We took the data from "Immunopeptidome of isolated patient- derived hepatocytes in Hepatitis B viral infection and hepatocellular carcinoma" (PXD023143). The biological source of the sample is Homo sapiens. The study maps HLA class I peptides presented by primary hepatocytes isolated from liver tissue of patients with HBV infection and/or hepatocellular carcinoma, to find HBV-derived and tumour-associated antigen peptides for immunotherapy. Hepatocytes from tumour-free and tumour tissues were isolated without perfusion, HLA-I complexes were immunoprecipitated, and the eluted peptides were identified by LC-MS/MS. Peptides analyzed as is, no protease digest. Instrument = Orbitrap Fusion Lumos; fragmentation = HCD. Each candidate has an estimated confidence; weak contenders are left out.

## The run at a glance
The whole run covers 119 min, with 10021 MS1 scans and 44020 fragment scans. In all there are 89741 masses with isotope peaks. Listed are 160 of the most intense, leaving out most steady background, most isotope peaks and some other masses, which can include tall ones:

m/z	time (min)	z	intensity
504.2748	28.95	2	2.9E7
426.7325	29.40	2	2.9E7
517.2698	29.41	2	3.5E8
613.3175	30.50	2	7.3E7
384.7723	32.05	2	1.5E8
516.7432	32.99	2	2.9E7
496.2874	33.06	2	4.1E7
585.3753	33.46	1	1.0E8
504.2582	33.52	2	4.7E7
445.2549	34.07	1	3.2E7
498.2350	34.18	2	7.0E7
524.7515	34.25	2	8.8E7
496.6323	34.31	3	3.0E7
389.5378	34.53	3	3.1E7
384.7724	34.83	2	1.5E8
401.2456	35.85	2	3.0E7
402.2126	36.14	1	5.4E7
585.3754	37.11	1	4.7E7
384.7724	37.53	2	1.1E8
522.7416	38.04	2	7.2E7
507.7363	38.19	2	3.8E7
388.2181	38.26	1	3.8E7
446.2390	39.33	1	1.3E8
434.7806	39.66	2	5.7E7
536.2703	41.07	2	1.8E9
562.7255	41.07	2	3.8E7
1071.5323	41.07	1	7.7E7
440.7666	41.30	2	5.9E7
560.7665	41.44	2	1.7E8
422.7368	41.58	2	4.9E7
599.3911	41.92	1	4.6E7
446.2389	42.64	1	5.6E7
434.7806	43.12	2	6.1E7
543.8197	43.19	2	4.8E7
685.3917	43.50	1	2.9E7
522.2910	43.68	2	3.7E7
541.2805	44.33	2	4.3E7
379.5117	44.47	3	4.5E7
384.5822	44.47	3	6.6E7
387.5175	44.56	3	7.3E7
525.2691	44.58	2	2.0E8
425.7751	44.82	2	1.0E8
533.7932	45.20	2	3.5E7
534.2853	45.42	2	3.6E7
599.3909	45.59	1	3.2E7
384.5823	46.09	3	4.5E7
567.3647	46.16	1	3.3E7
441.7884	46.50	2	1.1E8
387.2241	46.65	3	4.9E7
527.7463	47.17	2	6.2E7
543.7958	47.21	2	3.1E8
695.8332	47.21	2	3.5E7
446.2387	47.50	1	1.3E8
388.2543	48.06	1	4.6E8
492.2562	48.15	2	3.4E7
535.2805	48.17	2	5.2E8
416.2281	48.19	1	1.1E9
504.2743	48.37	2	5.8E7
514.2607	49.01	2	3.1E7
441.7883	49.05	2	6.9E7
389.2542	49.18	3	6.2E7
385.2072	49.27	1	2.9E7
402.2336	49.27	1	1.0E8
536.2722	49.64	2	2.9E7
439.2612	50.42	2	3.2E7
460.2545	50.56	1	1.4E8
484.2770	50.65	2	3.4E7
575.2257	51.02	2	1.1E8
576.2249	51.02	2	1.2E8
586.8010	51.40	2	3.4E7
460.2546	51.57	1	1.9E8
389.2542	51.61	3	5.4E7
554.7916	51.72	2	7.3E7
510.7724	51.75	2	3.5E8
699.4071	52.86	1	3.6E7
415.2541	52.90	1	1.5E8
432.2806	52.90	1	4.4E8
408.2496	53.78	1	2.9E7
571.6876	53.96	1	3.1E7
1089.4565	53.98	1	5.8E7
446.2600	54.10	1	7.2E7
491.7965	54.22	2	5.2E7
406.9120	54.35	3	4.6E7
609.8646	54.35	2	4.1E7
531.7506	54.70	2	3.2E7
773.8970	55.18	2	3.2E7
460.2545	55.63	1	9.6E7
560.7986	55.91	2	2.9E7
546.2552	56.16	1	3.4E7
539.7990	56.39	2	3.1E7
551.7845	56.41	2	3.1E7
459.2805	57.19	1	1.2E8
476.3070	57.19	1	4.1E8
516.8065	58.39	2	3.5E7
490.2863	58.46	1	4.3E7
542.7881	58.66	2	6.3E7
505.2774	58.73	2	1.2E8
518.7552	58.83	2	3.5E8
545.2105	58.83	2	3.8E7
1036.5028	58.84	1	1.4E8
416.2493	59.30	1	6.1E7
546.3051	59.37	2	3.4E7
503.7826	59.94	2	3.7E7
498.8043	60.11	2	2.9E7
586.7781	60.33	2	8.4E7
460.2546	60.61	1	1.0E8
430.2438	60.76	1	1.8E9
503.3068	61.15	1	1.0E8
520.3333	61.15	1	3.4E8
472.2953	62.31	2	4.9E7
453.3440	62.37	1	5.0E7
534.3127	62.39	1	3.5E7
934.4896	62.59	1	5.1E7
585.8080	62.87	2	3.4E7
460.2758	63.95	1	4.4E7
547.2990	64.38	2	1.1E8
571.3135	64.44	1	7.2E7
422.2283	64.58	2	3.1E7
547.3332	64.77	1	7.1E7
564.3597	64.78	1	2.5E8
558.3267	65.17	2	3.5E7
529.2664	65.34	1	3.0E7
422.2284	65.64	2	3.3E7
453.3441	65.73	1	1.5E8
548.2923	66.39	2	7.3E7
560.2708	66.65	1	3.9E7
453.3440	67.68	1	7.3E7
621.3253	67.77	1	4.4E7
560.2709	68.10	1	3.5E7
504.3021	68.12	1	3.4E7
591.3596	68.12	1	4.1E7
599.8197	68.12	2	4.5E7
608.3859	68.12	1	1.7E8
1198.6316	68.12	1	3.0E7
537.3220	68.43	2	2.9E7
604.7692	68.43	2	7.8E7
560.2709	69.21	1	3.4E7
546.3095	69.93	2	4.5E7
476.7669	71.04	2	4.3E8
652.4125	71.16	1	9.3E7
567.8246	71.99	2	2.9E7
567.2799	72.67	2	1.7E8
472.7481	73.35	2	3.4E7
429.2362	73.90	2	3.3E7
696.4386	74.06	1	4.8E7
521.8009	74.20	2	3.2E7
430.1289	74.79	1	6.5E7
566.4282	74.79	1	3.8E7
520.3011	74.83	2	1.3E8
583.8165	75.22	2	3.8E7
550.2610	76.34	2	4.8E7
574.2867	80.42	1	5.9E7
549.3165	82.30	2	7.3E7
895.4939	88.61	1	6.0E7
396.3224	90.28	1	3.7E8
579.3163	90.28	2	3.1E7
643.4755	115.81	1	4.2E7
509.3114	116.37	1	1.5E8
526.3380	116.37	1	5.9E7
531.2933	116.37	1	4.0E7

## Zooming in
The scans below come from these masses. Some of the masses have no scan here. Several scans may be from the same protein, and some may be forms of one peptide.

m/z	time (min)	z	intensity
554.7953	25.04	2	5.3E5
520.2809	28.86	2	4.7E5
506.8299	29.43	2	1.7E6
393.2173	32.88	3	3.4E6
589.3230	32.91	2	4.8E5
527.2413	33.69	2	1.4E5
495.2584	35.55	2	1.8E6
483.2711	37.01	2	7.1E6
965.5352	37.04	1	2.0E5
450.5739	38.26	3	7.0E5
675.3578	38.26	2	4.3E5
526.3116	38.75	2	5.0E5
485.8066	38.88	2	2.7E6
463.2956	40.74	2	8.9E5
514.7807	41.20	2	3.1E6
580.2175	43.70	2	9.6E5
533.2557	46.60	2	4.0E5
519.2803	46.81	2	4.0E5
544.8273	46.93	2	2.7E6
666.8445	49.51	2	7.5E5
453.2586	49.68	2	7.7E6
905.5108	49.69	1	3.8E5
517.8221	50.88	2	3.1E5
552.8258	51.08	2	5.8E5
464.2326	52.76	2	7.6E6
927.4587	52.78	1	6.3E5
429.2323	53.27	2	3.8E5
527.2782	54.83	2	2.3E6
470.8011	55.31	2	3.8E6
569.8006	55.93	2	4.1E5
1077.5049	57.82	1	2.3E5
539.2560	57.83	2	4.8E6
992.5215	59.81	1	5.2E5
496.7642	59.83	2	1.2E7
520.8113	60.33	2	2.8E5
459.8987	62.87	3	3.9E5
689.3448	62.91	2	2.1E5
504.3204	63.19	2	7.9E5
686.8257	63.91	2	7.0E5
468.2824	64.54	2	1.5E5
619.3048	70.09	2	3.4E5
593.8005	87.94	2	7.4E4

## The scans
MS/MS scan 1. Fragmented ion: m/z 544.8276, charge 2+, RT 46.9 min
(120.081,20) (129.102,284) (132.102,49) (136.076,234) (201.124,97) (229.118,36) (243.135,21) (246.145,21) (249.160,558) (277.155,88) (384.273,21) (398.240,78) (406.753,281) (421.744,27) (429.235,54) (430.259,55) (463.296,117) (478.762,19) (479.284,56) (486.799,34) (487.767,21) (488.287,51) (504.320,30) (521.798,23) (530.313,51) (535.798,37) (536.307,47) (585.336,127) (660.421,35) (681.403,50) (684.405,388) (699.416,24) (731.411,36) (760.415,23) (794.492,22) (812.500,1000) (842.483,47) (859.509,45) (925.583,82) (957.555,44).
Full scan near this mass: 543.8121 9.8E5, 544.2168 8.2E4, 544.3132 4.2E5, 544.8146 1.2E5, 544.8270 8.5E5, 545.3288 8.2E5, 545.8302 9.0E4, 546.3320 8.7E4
Proposed peptide: YIKVRPAEL
ID confidence: very high
Marked peaks:
y1: 132.102
y4: 429.235
y5: 585.336
y6: 684.405
y7: 812.500
y7²⁺: 406.753
y8: 925.583
y8²⁺: 463.296
b2: 277.155
b4: 504.320
b5: 660.421
b8: 957.555
b8²⁺: 479.284
y2-H2O: 243.135
y7-H2O: 794.492
y7-NH3²⁺: 398.240
a2: 249.160
internal-KVR: 384.273
Imm-Y: 136.076

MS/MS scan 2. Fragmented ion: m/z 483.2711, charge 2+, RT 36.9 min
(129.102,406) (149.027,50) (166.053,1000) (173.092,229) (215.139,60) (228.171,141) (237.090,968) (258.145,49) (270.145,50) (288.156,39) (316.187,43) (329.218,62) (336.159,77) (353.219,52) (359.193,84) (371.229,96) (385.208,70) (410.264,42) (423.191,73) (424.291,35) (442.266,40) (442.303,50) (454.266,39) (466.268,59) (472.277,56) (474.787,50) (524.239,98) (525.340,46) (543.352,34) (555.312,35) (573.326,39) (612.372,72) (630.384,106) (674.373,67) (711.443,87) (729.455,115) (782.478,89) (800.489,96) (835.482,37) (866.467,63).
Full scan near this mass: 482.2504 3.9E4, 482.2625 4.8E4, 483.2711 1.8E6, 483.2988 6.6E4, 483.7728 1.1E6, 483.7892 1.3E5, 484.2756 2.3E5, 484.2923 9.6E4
Proposed peptide: VKTITSVAM(ox)
ID confidence: very high
Marked peaks:
y1: 166.053
y2: 237.090
y3: 336.159
y4: 423.191
y5: 524.239
y8: 866.467
b2: 228.171
b3: 329.218
b4: 442.303
b5: 543.352
b6: 630.384
b7: 729.455
b8: 800.489
y2-CH4SO: 173.092
y4-CH4SO: 359.193
y6-CH4SO: 573.326
y7-CH4SO: 674.373
b4-H2O: 424.291
b5-H2O: 525.340
b6-H2O: 612.372
b7-H2O: 711.443
b8-H2O: 782.478
internal-TI: 215.139
internal-SVA: 258.145
internal-TSV-H2O: 270.145
internal-TSV: 288.156
internal-TIT: 316.187

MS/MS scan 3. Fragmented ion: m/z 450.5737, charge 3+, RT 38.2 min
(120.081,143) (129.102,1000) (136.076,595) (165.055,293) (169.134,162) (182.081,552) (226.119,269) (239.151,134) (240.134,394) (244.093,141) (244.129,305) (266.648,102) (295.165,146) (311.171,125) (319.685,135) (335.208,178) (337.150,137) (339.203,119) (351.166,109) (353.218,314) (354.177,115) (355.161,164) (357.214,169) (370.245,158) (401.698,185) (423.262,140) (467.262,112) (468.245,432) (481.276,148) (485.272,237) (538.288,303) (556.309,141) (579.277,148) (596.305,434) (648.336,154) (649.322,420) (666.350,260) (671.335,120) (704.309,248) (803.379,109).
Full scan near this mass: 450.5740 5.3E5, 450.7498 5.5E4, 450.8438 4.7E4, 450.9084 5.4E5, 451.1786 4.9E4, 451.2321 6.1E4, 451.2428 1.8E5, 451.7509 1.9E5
Proposed peptide: QKIQDAQDKLY
ID confidence: high
Marked peaks:
y1: 182.081
y2: 295.165
y3: 423.262
y4: 538.288
y5: 666.350
b3: 370.245
y5-H2O: 648.336
y5-NH3: 649.322
b2-H2O: 239.151
b2-NH3: 240.134
b2-H2O²⁺: 120.081
b3-NH3: 353.218
b4-NH3: 481.276
b5-NH3: 596.305
internal-QD: 244.093
internal-DK: 244.129
internal-DKL: 357.214
internal-KIQD: 485.272
Imm-Y: 136.076

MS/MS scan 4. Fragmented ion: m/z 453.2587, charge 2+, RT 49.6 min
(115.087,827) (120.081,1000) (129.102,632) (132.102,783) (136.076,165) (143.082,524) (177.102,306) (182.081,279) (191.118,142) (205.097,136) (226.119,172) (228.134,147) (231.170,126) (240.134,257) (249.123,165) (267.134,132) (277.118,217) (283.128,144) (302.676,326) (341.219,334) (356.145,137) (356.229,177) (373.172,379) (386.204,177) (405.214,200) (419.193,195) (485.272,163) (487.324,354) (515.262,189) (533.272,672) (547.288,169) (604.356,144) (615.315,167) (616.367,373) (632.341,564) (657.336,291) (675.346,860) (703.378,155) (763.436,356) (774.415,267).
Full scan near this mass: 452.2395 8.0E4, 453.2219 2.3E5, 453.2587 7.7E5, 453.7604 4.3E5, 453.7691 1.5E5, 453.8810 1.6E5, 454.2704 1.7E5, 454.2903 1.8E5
Proposed peptide: AAFEKQVL
ID confidence: very high
Marked peaks:
y1: 132.102
y2: 231.170
y4: 487.324
y5: 616.367
y6: 763.436
b2: 143.082
b4: 419.193
b5: 547.288
b6: 675.346
b7: 774.415
y3-H2O: 341.219
b6-H2O: 657.336
a2: 115.087
internal-QV: 228.134
internal-FE-CO: 249.123
internal-FE: 277.118
internal-KQV: 356.229
internal-EKQ: 386.204
internal-FEK: 405.214
internal-EKQV: 485.272
internal-FEKQ: 533.272
Imm-F: 120.081

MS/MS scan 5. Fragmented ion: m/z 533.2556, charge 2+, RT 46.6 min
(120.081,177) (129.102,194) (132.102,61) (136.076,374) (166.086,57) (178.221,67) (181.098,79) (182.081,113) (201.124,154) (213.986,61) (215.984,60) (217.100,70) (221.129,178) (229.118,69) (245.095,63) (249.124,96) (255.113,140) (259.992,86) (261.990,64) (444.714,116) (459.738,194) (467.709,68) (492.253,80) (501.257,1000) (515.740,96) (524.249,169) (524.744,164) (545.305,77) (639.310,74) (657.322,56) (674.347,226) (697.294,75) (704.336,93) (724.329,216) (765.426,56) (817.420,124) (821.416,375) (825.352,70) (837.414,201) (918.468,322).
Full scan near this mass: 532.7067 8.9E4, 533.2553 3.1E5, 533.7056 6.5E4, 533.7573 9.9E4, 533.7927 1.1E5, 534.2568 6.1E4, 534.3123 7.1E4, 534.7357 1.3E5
Proposed peptide: M(ox)PFEREQL
ID confidence: very high
Marked peaks:
y1: 132.102
y4: 545.305
y5: 674.347
y6: 821.416
y7: 918.468
y7²⁺: 459.738
b2: 245.095
b7²⁺: 467.709
y5-NH3: 657.322
b2-CH4SO: 181.098
a2: 217.100
precursor-CH4SO²⁺: 501.257
precursor-H2O²⁺: 524.249
precursor-NH3²⁺: 524.744
Imm-F: 120.081

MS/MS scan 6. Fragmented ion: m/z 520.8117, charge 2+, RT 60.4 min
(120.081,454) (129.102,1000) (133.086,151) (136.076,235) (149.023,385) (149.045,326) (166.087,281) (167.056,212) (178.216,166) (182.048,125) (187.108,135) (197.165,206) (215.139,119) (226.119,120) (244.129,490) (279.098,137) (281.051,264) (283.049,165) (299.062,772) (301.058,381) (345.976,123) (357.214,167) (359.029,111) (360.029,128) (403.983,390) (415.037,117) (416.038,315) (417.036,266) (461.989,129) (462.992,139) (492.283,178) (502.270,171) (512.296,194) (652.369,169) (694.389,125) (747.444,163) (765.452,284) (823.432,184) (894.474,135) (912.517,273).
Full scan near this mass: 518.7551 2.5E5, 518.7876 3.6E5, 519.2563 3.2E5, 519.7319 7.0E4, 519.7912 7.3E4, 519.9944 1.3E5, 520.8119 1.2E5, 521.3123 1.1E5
Proposed peptide: KFLTLGSKF
ID confidence: very high
Marked peaks:
y1: 166.087
y6: 652.369
y7: 765.452
y8: 912.517
b7: 747.444
precursor-NH3²⁺: 512.296
Imm-F: 120.081

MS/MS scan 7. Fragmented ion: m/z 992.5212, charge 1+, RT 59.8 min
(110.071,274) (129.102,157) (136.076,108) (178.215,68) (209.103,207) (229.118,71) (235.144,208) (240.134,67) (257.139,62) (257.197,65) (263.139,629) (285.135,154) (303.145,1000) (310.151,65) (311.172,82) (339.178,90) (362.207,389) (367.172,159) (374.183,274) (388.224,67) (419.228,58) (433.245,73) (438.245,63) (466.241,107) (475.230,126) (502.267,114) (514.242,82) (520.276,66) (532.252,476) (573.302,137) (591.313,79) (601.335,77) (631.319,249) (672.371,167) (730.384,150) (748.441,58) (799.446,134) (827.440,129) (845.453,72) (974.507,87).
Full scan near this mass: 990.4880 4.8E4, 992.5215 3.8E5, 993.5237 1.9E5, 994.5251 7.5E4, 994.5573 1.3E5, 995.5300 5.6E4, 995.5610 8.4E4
Proposed peptide: VYVVGTAHF
ID confidence: very high
Marked peaks:
y2: 303.145
y3: 374.183
y4: 475.230
y5: 532.252
y6: 631.319
y7: 730.384
b2: 263.139
b3: 362.207
b8: 827.440
y2-H2O: 285.135
y5-H2O: 514.242
b6-H2O: 601.335
b7-H2O: 672.371
a2: 235.144
a8: 799.446
precursor-H2O: 974.507
internal-AH: 209.103
internal-TAH: 310.151
internal-GTAH: 367.172
internal-YVVG: 419.228
Imm-H: 110.071
Imm-Y: 136.076

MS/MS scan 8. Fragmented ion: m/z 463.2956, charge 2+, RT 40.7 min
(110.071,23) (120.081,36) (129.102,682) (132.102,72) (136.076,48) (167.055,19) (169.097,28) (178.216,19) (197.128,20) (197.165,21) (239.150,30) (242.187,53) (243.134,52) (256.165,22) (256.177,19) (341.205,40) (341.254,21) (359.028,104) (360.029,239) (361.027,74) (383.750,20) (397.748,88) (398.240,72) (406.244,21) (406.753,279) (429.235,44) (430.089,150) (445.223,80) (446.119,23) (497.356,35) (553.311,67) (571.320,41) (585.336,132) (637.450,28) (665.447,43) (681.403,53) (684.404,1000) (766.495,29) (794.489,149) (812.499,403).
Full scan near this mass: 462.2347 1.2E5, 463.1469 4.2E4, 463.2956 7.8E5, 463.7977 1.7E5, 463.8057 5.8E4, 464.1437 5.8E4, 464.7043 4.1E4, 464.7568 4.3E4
Compared with scan 1, the neutral mass is about 163.06 Da lighter. Recurring here: scan 1's y1, y4, y5, y6, y7 and y7²⁺. Moved by the same mass, divided by the ion's charge: scan 1's b4 to 341.254 (b3 here), b5 to 497.356 (b4 here), b8 to 794.489 (b7 here), b8²⁺ to 397.748 (b7²⁺ here).
Proposed peptide: IKVRPAEL
ID confidence: very high
Marked peaks:
y1: 132.102
y4: 429.235
y5: 585.336
y6: 684.404
y7: 812.499
y7²⁺: 406.753
b2: 242.187
b3: 341.254
b4: 497.356
b6: 665.447
b7: 794.489
b7²⁺: 397.748
y2-H2O: 243.134
y7-NH3²⁺: 398.240
a6: 637.450
a7: 766.495
internal-PA: 169.097
internal-VR: 256.177

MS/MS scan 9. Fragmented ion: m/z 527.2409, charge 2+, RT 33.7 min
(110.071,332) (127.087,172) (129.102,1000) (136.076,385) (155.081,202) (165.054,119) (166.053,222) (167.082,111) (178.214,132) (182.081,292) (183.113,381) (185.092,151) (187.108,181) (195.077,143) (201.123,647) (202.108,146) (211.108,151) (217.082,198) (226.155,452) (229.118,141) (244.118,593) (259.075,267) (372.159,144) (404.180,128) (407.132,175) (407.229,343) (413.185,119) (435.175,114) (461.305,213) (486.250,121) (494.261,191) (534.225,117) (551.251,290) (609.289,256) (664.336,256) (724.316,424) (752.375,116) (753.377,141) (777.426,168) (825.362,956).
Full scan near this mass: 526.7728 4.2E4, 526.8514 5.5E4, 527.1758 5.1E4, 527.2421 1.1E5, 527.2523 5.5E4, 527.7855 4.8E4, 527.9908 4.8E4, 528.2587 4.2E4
Proposed peptide: EVTDDSPKY
ID confidence: very high
Marked peaks:
y1: 182.081
y3: 407.229
y4: 494.261
y5: 609.289
y6: 724.316
y7: 825.362
y7²⁺: 413.185
b2: 229.118
y7-H2O²⁺: 404.180
b2-H2O: 211.108
a2: 201.123
Imm-Y: 136.076

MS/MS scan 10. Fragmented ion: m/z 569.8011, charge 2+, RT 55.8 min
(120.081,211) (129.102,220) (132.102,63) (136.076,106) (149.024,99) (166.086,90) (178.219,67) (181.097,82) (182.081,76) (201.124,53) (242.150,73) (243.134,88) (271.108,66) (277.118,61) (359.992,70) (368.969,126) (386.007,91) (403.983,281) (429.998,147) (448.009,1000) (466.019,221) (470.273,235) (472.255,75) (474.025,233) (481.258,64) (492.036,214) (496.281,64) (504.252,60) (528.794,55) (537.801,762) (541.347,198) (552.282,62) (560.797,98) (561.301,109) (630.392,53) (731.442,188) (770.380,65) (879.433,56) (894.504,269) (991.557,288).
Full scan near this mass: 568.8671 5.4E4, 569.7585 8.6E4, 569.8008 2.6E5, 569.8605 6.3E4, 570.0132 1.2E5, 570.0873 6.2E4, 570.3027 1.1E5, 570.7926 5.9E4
Proposed peptide: M(ox)PYTRLTQL
ID confidence: very high
Marked peaks:
y1: 132.102
y5: 630.392
y6: 731.442
y7: 894.504
y8: 991.557
y8²⁺: 496.281
b7: 879.433
b8²⁺: 504.252
y2-H2O: 242.150
y2-NH3: 243.134
b2-CH4SO: 181.097
precursor-CH4SO²⁺: 537.801
precursor-H2O²⁺: 560.797
Imm-Y: 136.076
precursor-H2O²⁺ M+1: 561.301

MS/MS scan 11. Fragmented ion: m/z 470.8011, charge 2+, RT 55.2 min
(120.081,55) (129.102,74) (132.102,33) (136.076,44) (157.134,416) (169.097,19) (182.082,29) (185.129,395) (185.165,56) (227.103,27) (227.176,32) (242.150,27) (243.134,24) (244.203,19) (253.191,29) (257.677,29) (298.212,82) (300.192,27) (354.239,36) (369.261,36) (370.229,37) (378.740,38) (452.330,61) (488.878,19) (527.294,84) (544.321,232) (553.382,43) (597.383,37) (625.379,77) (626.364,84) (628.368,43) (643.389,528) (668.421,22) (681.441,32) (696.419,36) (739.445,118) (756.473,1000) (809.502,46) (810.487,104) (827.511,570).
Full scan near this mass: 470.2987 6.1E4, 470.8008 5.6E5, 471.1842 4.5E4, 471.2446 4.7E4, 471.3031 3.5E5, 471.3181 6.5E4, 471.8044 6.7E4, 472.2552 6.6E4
Proposed peptide: LALVRQQL
ID confidence: very high
Marked peaks:
y1: 132.102
y4: 544.321
y5: 643.389
y6: 756.473
y6²⁺: 378.740
y7: 827.511
b2: 185.129
b3: 298.212
b5: 553.382
b6: 681.441
b7: 809.502
y2-H2O: 242.150
y2-NH3: 243.134
y4-NH3: 527.294
y5-NH3: 626.364
y6-NH3: 739.445
y6-NH3²⁺: 370.229
y7-NH3: 810.487
a2: 157.134
internal-LVR: 369.261

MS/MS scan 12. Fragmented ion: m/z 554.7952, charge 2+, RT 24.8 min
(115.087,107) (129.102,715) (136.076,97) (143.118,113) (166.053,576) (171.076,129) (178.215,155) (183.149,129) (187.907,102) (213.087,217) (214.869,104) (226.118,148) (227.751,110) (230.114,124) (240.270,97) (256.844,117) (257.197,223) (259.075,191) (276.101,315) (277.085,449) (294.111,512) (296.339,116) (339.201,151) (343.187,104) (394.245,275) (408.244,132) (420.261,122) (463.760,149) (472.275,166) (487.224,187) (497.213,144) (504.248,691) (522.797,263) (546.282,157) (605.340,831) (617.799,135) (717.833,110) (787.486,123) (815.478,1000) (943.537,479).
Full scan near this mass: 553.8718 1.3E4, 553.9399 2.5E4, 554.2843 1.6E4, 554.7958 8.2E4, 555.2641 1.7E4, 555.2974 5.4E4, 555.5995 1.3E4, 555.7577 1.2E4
Proposed peptide: KKYGQPIQM(ox)
ID confidence: very high
Marked peaks:
y1: 166.053
y2: 294.111
y4: 504.248
b2: 257.197
b3: 420.261
b5: 605.340
b7: 815.478
b7²⁺: 408.244
b8: 943.537
b8²⁺: 472.275
y2-CH4SO: 230.114
y2-H2O: 276.101
y2-NH3: 277.085
y4-NH3: 487.224
b6-NH3²⁺: 343.187
b8-NH3²⁺: 463.760
a7: 787.486
precursor-CH4SO²⁺: 522.797
precursor-NH3²⁺: 546.282
internal-QP: 226.118
internal-QPI: 339.201
Imm-Y: 136.076

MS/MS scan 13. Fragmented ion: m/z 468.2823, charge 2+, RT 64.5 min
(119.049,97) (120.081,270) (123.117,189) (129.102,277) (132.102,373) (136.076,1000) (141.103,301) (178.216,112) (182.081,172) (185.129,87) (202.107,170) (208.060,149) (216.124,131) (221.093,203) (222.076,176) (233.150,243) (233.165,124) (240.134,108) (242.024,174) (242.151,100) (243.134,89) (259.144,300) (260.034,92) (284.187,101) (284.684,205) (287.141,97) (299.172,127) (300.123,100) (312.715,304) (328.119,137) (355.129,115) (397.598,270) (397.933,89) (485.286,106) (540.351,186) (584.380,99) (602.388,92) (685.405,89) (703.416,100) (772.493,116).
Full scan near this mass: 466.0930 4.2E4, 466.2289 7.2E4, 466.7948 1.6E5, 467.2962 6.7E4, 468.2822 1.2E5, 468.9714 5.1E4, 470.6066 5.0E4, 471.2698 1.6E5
Proposed peptide: YGLQKITL
ID confidence: very high
Marked peaks:
y1: 132.102
y2: 233.150
y5: 602.388
y7: 772.493
b2: 221.093
b6: 703.416
y5-H2O: 584.380
b6-H2O: 685.405
internal-GLQ: 299.172
Imm-Y: 136.076

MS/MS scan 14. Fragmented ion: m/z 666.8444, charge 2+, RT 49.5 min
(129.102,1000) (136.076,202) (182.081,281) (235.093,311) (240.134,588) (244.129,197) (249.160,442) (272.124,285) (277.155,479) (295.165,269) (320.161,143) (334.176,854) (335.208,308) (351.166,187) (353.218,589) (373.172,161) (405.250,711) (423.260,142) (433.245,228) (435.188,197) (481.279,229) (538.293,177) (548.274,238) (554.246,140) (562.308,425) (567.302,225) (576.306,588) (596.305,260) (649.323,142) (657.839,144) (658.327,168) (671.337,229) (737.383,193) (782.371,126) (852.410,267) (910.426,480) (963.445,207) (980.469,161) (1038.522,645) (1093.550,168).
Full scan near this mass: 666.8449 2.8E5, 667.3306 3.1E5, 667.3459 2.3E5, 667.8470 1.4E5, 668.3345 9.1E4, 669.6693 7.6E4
Compared with scan 3, the neutral mass is about 17.03 Da lighter. Shared peaks include scan 3's y1, y2 and y3. Shifted by that mass: scan 3's b3 to 353.218.
Proposed peptide: (pyro)-QKIQDAQDKLY
ID confidence: very high
Marked peaks:
y1: 182.081
y2: 295.165
y3: 423.260
y6: 737.383
y7: 852.410
y8: 980.469
y9: 1093.550
b2: 240.134
b3: 353.218
b4: 481.279
b5: 596.305
b6²⁺: 334.176
b8: 910.426
b9: 1038.522
b10²⁺: 576.306
y2-H2O: 277.155
y3-H2O: 405.250
y8-NH3: 963.445
b3-H2O: 335.208
b10-H2O²⁺: 567.302
precursor-H2O²⁺: 657.839
precursor-NH3²⁺: 658.327
internal-DK: 244.129
Imm-Y: 136.076

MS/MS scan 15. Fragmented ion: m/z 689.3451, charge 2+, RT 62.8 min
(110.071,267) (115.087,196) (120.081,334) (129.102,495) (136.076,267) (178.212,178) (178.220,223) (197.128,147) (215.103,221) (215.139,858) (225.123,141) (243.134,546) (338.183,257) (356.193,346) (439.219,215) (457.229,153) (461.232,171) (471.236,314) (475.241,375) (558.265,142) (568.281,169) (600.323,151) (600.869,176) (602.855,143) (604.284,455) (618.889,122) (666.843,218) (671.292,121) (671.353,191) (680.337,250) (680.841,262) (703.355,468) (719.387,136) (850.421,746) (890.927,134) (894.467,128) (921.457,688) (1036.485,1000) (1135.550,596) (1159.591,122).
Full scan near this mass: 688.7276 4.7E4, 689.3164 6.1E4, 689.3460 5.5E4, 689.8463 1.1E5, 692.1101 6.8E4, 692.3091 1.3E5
Proposed peptide: ELVDAFVEHRY
ID confidence: very high
Marked peaks:
y2: 338.183
y3: 475.241
y4: 604.284
y5: 703.355
y6: 850.421
y7: 921.457
y7²⁺: 461.232
y8: 1036.485
y9: 1135.550
y9²⁺: 568.281
b2: 243.134
b4: 457.229
b2-H2O: 225.123
b4-H2O: 439.219
a2: 215.139
precursor-H2O²⁺: 680.337
internal-VD: 215.103
Imm-H: 110.071
Imm-F: 120.081
Imm-Y: 136.076
precursor-H2O²⁺ M+1: 680.841

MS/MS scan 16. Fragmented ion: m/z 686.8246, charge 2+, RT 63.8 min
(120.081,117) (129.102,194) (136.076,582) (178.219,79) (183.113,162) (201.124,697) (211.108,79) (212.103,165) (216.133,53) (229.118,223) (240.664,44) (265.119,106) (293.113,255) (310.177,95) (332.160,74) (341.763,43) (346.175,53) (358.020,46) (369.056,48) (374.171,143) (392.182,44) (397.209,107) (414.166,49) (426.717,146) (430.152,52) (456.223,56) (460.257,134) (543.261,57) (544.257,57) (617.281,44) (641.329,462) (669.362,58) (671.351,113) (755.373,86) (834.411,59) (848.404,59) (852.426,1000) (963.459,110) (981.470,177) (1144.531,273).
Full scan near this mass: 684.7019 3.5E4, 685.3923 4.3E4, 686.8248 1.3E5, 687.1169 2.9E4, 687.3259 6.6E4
Proposed peptide: EVYEPNPFSKY
ID confidence: very high
Marked peaks:
y2: 310.177
y3: 397.209
y5: 641.329
y6: 755.373
y7: 852.426
y7²⁺: 426.717
y8: 981.470
y9: 1144.531
b2: 229.118
b3: 392.182
y7-H2O: 834.411
y8-H2O: 963.459
b2-H2O: 211.108
b3-H2O: 374.171
a2: 201.124
internal-PN: 212.103
internal-SK: 216.133
internal-YE-CO: 265.119
internal-YE: 293.113
internal-PFS: 332.160
internal-PNPF: 456.223
internal-PFSK: 460.257
internal-PNPFS: 543.261
internal-PNPFSK: 671.351
Imm-F: 120.081
Imm-Y: 136.076

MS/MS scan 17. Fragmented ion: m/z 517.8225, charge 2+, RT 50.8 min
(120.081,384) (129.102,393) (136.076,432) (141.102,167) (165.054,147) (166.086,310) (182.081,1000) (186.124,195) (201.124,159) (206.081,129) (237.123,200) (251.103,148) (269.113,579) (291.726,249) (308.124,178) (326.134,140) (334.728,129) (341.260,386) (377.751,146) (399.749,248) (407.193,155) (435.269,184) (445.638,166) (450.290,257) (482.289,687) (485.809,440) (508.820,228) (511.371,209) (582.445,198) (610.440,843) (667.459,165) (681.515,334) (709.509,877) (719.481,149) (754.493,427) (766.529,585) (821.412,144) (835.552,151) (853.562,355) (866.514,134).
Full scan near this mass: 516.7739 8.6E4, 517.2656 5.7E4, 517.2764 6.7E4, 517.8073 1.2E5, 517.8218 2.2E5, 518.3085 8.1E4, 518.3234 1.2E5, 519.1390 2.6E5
Proposed peptide: RKLLVVGSY
ID confidence: very high
Marked peaks:
y1: 182.081
y2: 269.113
y3: 326.134
b4: 511.371
b5: 610.440
b6: 709.509
b7: 766.529
b8: 853.562
y2-H2O: 251.103
y3-H2O: 308.124
y4-H2O: 407.193
b8-H2O: 835.552
a5: 582.445
a6: 681.515
precursor-H2O²⁺: 508.820
Imm-Y: 136.076

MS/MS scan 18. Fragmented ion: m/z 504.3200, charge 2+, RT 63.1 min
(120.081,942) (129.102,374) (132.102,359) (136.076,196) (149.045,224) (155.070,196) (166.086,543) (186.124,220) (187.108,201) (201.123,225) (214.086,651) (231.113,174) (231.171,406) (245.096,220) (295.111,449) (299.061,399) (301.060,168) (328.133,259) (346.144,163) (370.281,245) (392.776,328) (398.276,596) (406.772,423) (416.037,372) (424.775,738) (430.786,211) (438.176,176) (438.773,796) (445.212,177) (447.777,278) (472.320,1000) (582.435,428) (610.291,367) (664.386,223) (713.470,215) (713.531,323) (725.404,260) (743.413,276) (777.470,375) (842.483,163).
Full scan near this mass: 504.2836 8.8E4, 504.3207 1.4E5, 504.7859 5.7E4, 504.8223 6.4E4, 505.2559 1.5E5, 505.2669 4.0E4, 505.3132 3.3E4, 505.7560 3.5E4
Proposed peptide: FM(ox)LKKIVL
ID confidence: very high
Marked peaks:
y1: 132.102
y2: 231.171
y6: 713.531
y7²⁺: 430.786
b2: 295.111
b5: 664.386
b6: 777.470
b7²⁺: 438.773
b2-CH4SO: 231.113
b6-CH4SO: 713.470
precursor-CH4SO²⁺: 472.320
internal-LKK: 370.281
Imm-F: 120.081

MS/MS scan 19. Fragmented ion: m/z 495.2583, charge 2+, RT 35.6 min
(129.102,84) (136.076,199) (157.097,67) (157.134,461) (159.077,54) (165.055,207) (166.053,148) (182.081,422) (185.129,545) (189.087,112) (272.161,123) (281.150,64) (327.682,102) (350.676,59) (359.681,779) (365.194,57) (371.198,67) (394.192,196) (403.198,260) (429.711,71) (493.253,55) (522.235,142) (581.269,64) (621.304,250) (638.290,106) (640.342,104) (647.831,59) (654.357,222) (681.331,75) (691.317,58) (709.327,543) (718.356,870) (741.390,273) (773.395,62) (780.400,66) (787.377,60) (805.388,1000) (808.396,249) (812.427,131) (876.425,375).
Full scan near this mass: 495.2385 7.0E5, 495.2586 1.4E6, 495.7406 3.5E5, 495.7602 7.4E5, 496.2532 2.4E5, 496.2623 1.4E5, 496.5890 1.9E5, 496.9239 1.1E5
Proposed peptide: LASPVRAEM(ox)
ID confidence: very high
Marked peaks:
y1: 166.053
y4: 522.235
y5: 621.304
y6: 718.356
y6²⁺: 359.681
y7: 805.388
y7²⁺: 403.198
y8: 876.425
b2: 185.129
b3: 272.161
y6-CH4SO: 654.357
y6-CH4SO²⁺: 327.682
y6-H2O²⁺: 350.676
y7-CH4SO: 741.390
y7-H2O: 787.377
y7-CH4SO²⁺: 371.198
y7-H2O²⁺: 394.192
y8-CH4SO: 812.427
y8-H2O²⁺: 429.711
a2: 157.134
internal-AS: 159.077
Another precursor seems to contribute: DTVQHGAVY, charge 2, m/z 495.24; its peaks: y1 182.081, y2 281.150, b5 581.269, b6 638.290, b7 709.327, y7 773.395, b8 808.396

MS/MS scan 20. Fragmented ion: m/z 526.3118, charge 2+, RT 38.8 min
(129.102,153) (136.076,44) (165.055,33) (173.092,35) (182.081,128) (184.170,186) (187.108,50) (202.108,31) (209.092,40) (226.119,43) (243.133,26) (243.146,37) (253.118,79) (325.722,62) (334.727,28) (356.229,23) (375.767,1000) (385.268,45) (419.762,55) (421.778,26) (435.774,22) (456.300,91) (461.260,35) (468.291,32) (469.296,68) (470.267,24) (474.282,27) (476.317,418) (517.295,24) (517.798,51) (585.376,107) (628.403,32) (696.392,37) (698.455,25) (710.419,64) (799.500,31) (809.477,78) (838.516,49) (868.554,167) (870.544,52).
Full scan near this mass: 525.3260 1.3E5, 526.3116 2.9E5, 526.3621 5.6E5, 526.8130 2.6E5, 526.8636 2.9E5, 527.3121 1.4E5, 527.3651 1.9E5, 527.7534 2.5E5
Proposed peptide: NKLKTITAY
ID confidence: very high
Marked peaks:
y1: 182.081
y2: 253.118
y6: 696.392
y7: 809.477
b2: 243.146
b3: 356.229
b5: 585.376
b6: 698.455
b7: 799.500
b8: 870.544
b8²⁺: 435.774
b2-NH3: 226.119
precursor-NH3²⁺: 517.798
Imm-Y: 136.076

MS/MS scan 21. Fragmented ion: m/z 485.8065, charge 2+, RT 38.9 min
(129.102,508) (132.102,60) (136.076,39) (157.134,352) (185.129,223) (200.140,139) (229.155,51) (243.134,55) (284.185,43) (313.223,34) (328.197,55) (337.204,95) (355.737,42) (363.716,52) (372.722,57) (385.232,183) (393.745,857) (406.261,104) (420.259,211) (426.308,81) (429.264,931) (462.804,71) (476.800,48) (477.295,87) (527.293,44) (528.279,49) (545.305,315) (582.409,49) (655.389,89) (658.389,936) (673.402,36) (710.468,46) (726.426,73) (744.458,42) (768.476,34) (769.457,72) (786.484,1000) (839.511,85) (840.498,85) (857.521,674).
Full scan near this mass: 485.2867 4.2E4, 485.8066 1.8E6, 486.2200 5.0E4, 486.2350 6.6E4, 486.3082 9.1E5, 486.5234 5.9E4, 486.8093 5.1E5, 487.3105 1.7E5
Proposed peptide: LAKLRQEL
ID confidence: very high
Marked peaks:
y1: 132.102
y4: 545.305
y5: 658.389
y6: 786.484
y6²⁺: 393.745
y7: 857.521
y7²⁺: 429.264
b2: 185.129
b3: 313.223
b4: 426.308
b5: 582.409
b6: 710.468
b6²⁺: 355.737
b7: 839.511
b7²⁺: 420.259
y2-H2O: 243.134
y4-H2O: 527.293
y4-NH3: 528.279
y6-H2O: 768.476
y6-NH3: 769.457
y6-NH3²⁺: 385.232
y7-NH3: 840.498
a2: 157.134
precursor-H2O²⁺: 476.800
precursor-NH3²⁺: 477.295
internal-AK: 200.140

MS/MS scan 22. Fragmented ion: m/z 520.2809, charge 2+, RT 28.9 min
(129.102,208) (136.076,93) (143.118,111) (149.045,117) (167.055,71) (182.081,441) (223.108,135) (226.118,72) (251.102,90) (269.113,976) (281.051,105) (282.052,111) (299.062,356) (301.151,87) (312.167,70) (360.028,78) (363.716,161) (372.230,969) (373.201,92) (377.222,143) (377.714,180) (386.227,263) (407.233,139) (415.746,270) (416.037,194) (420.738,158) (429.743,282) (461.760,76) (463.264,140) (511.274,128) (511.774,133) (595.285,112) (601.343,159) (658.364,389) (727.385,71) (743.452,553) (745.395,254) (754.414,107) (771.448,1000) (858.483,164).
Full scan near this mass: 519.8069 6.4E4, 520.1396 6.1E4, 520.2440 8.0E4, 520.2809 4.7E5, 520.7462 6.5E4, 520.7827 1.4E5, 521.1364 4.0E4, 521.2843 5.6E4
Proposed peptide: RKSTQGISY
ID confidence: very high
Marked peaks:
y1: 182.081
y2: 269.113
b5: 601.343
b6: 658.364
b7: 771.448
b7²⁺: 386.227
b8: 858.483
b8²⁺: 429.743
y2-H2O: 251.102
b7-NH3: 754.414
b7-H2O²⁺: 377.222
b7-NH3²⁺: 377.714
b8-H2O²⁺: 420.738
a7: 743.452
precursor-H2O²⁺: 511.274
Imm-Y: 136.076
precursor-H2O²⁺ M+1: 511.774

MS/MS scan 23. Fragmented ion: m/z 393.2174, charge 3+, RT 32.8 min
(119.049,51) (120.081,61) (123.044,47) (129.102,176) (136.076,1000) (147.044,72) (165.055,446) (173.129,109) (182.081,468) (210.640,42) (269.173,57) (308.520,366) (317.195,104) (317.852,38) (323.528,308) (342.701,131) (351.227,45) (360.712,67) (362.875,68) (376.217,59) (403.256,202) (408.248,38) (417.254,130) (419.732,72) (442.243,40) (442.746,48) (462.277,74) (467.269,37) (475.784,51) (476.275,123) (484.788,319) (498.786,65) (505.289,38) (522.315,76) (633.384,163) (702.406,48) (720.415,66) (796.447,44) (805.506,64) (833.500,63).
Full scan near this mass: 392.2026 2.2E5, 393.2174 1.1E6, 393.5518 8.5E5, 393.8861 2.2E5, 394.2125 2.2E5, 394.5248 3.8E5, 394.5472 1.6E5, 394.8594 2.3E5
Proposed peptide: RKYGKSLYY
ID confidence: very high
Marked peaks:
y1: 182.081
b4: 505.289
b5: 633.384
b5²⁺: 317.195
b6: 720.415
b6²⁺: 360.712
b7: 833.500
b7²⁺: 417.254
b8²⁺: 498.786
b6-H2O: 702.406
b7-H2O²⁺: 408.248
a7: 805.506
Imm-Y: 136.076

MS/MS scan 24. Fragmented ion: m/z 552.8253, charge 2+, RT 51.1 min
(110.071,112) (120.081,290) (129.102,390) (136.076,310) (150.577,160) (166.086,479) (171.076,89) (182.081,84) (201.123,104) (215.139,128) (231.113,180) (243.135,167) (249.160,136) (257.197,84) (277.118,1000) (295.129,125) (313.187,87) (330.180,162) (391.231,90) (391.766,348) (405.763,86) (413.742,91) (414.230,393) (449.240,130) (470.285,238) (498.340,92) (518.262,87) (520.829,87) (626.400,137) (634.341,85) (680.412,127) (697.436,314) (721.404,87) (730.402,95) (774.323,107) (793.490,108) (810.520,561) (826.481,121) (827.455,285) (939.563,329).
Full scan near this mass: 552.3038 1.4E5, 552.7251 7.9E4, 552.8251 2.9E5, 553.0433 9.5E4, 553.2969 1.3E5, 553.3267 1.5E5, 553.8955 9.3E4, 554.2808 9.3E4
Proposed peptide: KKQLQAIEF
ID confidence: very high
Marked peaks:
y1: 166.086
y2: 295.129
b2: 257.197
b4: 498.340
b5: 626.400
b6: 697.436
b7: 810.520
b7²⁺: 405.763
b8: 939.563
b8²⁺: 470.285
y2-H2O: 277.118
b6-NH3: 680.412
b7-NH3: 793.490
internal-IE-CO: 215.139
internal-IE: 243.135
internal-LQA: 313.187
Imm-F: 120.081

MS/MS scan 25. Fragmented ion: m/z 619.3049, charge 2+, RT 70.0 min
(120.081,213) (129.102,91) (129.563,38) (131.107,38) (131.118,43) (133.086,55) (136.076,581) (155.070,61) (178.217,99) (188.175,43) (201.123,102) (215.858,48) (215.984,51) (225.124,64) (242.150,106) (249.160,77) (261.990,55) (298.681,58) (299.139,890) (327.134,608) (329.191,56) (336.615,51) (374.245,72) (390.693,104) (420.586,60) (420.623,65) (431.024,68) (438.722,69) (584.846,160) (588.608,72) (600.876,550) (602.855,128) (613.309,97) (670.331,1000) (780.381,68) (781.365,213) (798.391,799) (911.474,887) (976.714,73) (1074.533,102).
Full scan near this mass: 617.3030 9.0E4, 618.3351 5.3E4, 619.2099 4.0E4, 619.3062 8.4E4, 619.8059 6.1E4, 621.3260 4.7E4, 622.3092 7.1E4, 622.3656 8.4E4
Proposed peptide: YYLQGGFSRF
ID confidence: very high
Marked peaks:
y5: 613.309
y6: 670.331
y7: 798.391
y8: 911.474
y9: 1074.533
b2: 327.134
y7-H2O: 780.381
y7-NH3: 781.365
y7-H2O²⁺: 390.693
a2: 299.139
internal-LQ: 242.150
Imm-F: 120.081
Imm-Y: 136.076

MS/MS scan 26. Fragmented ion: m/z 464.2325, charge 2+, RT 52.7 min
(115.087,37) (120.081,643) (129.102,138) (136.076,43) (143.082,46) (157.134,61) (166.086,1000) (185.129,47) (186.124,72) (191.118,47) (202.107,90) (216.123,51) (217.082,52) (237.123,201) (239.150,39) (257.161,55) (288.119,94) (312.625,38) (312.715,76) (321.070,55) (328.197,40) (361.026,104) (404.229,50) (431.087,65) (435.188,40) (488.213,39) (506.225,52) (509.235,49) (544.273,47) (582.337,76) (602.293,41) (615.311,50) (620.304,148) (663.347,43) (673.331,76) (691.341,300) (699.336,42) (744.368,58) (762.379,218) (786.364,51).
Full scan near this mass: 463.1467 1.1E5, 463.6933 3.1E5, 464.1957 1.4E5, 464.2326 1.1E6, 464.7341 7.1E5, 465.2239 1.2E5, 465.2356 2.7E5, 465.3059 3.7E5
Proposed peptide: GKAFSEAAF
ID confidence: very high
Marked peaks:
y1: 166.086
y2: 237.123
b2: 186.124
b3: 257.161
b4: 404.229
b6: 620.304
b7: 691.341
b8: 762.379
y5-H2O: 506.225
b3-H2O: 239.150
b6-H2O: 602.293
b7-H2O: 673.331
b8-H2O: 744.368
a7: 663.347
internal-AA-CO: 115.087
internal-AA: 143.082
internal-SE: 217.082
internal-SEA: 288.119
internal-AFSE: 435.188
Imm-F: 120.081

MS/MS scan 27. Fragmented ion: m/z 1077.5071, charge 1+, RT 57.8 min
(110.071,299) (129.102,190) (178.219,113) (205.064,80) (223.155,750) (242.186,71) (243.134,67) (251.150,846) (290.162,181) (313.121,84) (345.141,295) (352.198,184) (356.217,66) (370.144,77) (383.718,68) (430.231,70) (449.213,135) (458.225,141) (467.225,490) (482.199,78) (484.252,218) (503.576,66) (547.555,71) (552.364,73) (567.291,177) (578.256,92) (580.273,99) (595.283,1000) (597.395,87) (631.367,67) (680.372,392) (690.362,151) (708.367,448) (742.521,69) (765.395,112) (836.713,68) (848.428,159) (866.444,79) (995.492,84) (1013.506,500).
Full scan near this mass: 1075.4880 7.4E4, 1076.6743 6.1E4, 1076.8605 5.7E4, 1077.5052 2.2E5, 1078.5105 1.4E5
Proposed peptide: HITDQIGM(ox)F
ID confidence: very high
Marked peaks:
y2: 313.121
y3: 370.144
b2: 251.150
b3: 352.198
b4: 467.225
b5: 595.283
b6: 708.367
b7: 765.395
b4-H2O: 449.213
b5-NH3: 578.256
b6-H2O: 690.362
b8-CH4SO: 848.428
a2: 223.155
a5: 567.291
a6: 680.372
precursor-CH4SO: 1013.506
internal-GM(ox): 205.064
internal-TDQ: 345.141
internal-ITDQ: 458.225
Imm-H: 110.071

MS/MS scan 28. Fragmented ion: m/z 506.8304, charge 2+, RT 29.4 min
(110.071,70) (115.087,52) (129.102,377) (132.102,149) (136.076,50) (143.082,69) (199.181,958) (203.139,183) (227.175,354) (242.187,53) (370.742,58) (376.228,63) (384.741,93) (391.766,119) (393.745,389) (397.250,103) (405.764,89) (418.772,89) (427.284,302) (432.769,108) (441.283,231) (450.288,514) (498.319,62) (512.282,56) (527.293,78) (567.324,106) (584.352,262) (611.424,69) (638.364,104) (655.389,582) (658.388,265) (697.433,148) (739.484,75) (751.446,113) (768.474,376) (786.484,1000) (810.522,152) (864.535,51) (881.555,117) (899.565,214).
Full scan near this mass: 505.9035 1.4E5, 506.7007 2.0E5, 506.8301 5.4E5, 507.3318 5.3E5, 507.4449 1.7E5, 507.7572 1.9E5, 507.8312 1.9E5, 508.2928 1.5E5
Proposed peptide: ILKKQQAAL
ID confidence: very high
Marked peaks:
y1: 132.102
y2: 203.139
y6: 658.388
y7: 786.484
y7²⁺: 393.745
y8: 899.565
y8²⁺: 450.288
b2: 227.175
b4²⁺: 242.187
b5: 611.424
b6: 739.484
b7: 810.522
b7²⁺: 405.764
b8: 881.555
b8²⁺: 441.283
b7-NH3²⁺: 397.250
b8-NH3: 864.535
b8-NH3²⁺: 432.769
a2: 199.181
precursor-NH3²⁺: 498.319
internal-AA-CO: 115.087
internal-AA: 143.082

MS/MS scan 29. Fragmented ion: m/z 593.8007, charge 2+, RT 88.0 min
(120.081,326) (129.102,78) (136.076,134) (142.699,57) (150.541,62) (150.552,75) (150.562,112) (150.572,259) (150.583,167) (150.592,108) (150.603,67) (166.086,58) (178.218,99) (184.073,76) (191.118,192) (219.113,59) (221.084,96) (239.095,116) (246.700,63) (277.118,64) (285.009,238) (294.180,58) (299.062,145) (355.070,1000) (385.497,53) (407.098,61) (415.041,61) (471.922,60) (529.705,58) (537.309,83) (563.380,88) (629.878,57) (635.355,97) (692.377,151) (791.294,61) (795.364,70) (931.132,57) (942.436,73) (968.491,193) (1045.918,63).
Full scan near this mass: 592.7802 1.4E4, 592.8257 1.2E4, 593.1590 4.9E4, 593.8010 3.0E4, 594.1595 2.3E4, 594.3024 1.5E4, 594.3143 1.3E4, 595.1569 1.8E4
Proposed peptide: AFFEGPPFKF
ID confidence: high
Marked peaks:
y1: 166.086
y2: 294.180
y5: 635.355
y6: 692.377
y8: 968.491
b2: 219.113
a2: 191.118
Imm-F: 120.081

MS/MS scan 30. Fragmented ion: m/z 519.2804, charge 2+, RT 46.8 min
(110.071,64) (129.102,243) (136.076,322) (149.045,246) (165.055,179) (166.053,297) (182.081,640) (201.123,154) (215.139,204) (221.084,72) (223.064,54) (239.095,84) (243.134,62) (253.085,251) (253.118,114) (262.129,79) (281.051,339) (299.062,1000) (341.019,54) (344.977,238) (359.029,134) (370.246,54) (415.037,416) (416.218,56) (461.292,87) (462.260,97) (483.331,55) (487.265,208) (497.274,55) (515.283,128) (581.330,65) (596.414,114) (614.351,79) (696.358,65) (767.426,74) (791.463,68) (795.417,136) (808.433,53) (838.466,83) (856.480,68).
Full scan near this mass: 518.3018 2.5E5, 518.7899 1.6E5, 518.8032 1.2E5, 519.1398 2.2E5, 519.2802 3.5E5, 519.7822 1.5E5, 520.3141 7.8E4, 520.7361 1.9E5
Proposed peptide: EIVKEVSAY
ID confidence: very high
Marked peaks:
y1: 182.081
y2: 253.118
y6: 696.358
y7: 795.417
b2: 243.134
b8: 856.480
b5-H2O: 581.330
b7-H2O: 767.426
b8-H2O: 838.466
a2: 215.139
Imm-Y: 136.076

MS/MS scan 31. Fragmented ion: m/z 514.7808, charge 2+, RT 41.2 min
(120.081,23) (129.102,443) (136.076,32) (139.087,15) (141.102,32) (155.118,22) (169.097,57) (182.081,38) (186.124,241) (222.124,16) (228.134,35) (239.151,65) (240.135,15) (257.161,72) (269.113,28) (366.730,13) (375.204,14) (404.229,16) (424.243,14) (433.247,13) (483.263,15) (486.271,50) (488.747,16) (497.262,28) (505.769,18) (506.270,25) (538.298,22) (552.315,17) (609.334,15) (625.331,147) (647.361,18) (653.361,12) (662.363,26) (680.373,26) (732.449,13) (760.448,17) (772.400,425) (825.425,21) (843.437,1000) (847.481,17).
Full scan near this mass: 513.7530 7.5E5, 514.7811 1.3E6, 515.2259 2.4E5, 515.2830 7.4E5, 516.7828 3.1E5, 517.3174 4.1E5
Proposed peptide: GKAFSRISY
ID confidence: moderate
Runners-up: GKAFSLRSY (very low)
Marked peaks for the leading candidate:
y1: 182.081
y2: 269.113
y4: 538.298
y5: 625.331
y6: 772.400
y7: 843.437
y8²⁺: 486.271
b2: 186.124
b3: 257.161
b4: 404.229
b6: 647.361
b7: 760.448
b8: 847.481
b8²⁺: 424.243
y7-H2O: 825.425
b2-NH3: 169.097
b3-H2O: 239.151
b3-NH3: 240.135
a7: 732.449
precursor-NH3²⁺: 506.270
Imm-F: 120.081
Imm-Y: 136.076

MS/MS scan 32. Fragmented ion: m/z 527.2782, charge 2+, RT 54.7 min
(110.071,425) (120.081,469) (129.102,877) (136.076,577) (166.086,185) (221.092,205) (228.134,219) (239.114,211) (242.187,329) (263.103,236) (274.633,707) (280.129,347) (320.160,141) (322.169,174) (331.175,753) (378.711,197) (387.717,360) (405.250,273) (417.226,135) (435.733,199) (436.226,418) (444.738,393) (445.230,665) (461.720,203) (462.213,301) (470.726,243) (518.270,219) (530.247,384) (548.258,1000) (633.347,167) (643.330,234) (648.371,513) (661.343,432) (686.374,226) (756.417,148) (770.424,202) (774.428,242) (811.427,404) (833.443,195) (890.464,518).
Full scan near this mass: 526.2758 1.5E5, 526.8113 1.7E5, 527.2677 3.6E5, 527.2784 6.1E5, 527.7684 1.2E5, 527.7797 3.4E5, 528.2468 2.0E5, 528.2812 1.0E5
Proposed peptide: HTATHILNF
ID confidence: very high
Marked peaks:
y1: 166.086
y2: 280.129
b2: 239.114
b5: 548.258
b5²⁺: 274.633
b6: 661.343
b6²⁺: 331.175
b7: 774.428
b7²⁺: 387.717
b8²⁺: 444.738
y2-NH3: 263.103
b5-H2O: 530.247
b6-H2O: 643.330
b6-H2O²⁺: 322.169
b7-H2O: 756.417
b7-H2O²⁺: 378.711
b8-H2O²⁺: 435.733
b8-NH3²⁺: 436.226
a6: 633.347
precursor-H2O²⁺: 518.270
internal-LN: 228.134
Imm-H: 110.071
Imm-F: 120.081

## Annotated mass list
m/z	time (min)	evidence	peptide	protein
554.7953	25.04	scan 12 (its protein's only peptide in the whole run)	KKYGQPIQM(ox)	HSPA4L (rests on one peptide)
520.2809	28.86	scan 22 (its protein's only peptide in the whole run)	RKSTQGISY	SLC66A1 (rests on one peptide)
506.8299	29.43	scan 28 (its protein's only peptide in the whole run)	ILKKQQAAL	HDAC7 (rests on one peptide)
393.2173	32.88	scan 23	RKYGKSLYY	ANXA2 (or a close relative)
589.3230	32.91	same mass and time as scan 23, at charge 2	RKYGKSLYY	ANXA2 (or a close relative)
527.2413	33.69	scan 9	EVTDDSPKY	AARS1
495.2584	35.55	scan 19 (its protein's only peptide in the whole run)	LASPVRAEM(ox)	A2M of Bos taurus, a contaminant (rests on one peptide)
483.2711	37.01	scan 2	VKTITSVAM(ox)	PLIN2
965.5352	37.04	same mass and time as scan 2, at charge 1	VKTITSVAM(ox)	PLIN2
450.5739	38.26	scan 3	QKIQDAQDKLY	PLIN2
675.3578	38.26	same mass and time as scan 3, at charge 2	QKIQDAQDKLY	PLIN2
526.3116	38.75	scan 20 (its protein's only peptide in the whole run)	NKLKTITAY	TGS1 (rests on one peptide)
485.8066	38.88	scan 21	LAKLRQEL	RRBP1
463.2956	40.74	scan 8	IKVRPAEL	EPB41L2
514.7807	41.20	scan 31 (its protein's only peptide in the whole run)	GKAFSRISY (uncertain)	ZNF791 (or a close relative), if the peptide is right (rests on one peptide)
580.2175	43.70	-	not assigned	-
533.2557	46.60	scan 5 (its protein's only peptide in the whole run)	M(ox)PFEREQL	UGGT1 (rests on one peptide)
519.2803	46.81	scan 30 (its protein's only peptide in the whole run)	EIVKEVSAY	EEF1A2 (rests on one peptide)
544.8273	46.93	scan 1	YIKVRPAEL	EPB41L2
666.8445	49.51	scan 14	(pyro)-QKIQDAQDKLY	PLIN2
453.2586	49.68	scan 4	AAFEKQVL	RRBP1
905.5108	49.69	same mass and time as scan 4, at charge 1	AAFEKQVL	RRBP1
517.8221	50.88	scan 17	RKLLVVGSY	ZNF106
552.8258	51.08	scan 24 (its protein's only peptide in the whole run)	KKQLQAIEF	SRP72 (rests on one peptide)
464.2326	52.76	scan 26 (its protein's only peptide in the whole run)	GKAFSEAAF	SLC22A7 (rests on one peptide)
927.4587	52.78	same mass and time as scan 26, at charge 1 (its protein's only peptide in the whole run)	GKAFSEAAF	SLC22A7 (rests on one peptide)
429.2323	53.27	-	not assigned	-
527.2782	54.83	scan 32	HTATHILNF	AARS1
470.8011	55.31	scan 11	LALVRQQL	RRBP1
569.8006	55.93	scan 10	M(ox)PYTRLTQL	GP1BA
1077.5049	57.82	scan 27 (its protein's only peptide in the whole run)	HITDQIGM(ox)F	GOT1 (or a close relative) (rests on one peptide)
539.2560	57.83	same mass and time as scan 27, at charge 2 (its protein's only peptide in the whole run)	HITDQIGM(ox)F	GOT1 (or a close relative) (rests on one peptide)
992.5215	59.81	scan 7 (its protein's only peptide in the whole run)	VYVVGTAHF	TRABD (rests on one peptide)
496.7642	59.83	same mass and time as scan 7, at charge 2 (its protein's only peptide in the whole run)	VYVVGTAHF	TRABD (rests on one peptide)
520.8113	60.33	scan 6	KFLTLGSKF	EPB41L2 (or a close relative)
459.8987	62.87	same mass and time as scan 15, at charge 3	ELVDAFVEHRY	CLUH
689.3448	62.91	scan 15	ELVDAFVEHRY	CLUH
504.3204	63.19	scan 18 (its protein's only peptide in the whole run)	FM(ox)LKKIVL	SPG21 (rests on one peptide)
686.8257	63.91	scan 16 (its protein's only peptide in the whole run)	EVYEPNPFSKY	MLIP (rests on one peptide)
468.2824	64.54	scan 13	YGLQKITL	CLUH
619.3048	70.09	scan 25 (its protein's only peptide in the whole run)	YYLQGGFSRF	DUSP9 (rests on one peptide)
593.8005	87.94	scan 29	AFFEGPPFKF	WDR1

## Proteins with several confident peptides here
- Scans 1, 6 and 8: 3 peptides of Band 4.1-like protein 2 (EPB41L2, O43491). These scans cover residues 456-464 and 507-515 of its 1005 residues. 1 of the peptides could also come from a close relative.
- Scans 2, 3 and 14: 2 peptides of Perilipin-2 (PLIN2, Q99541). These scans cover residues 54-62 and 272-282 of its 437 residues.
- Scans 4, 11 and 21: 3 peptides of Ribosome-binding protein 1 (RRBP1, Q9P2E9). These scans cover residues 824-831, 860-867 and 1251-1258 of its 1410 residues.
- Scans 9 and 32: 2 peptides of Alanine--tRNA ligase, cytoplasmic (AARS1, P49588). These scans cover residues 479-487 and 605-613 of its 968 residues.
- Scans 13 and 15: 2 peptides of Clustered mitochondria protein homolog (CLUH, O75153). These scans cover residues 607-617 and 922-929 of its 1309 residues.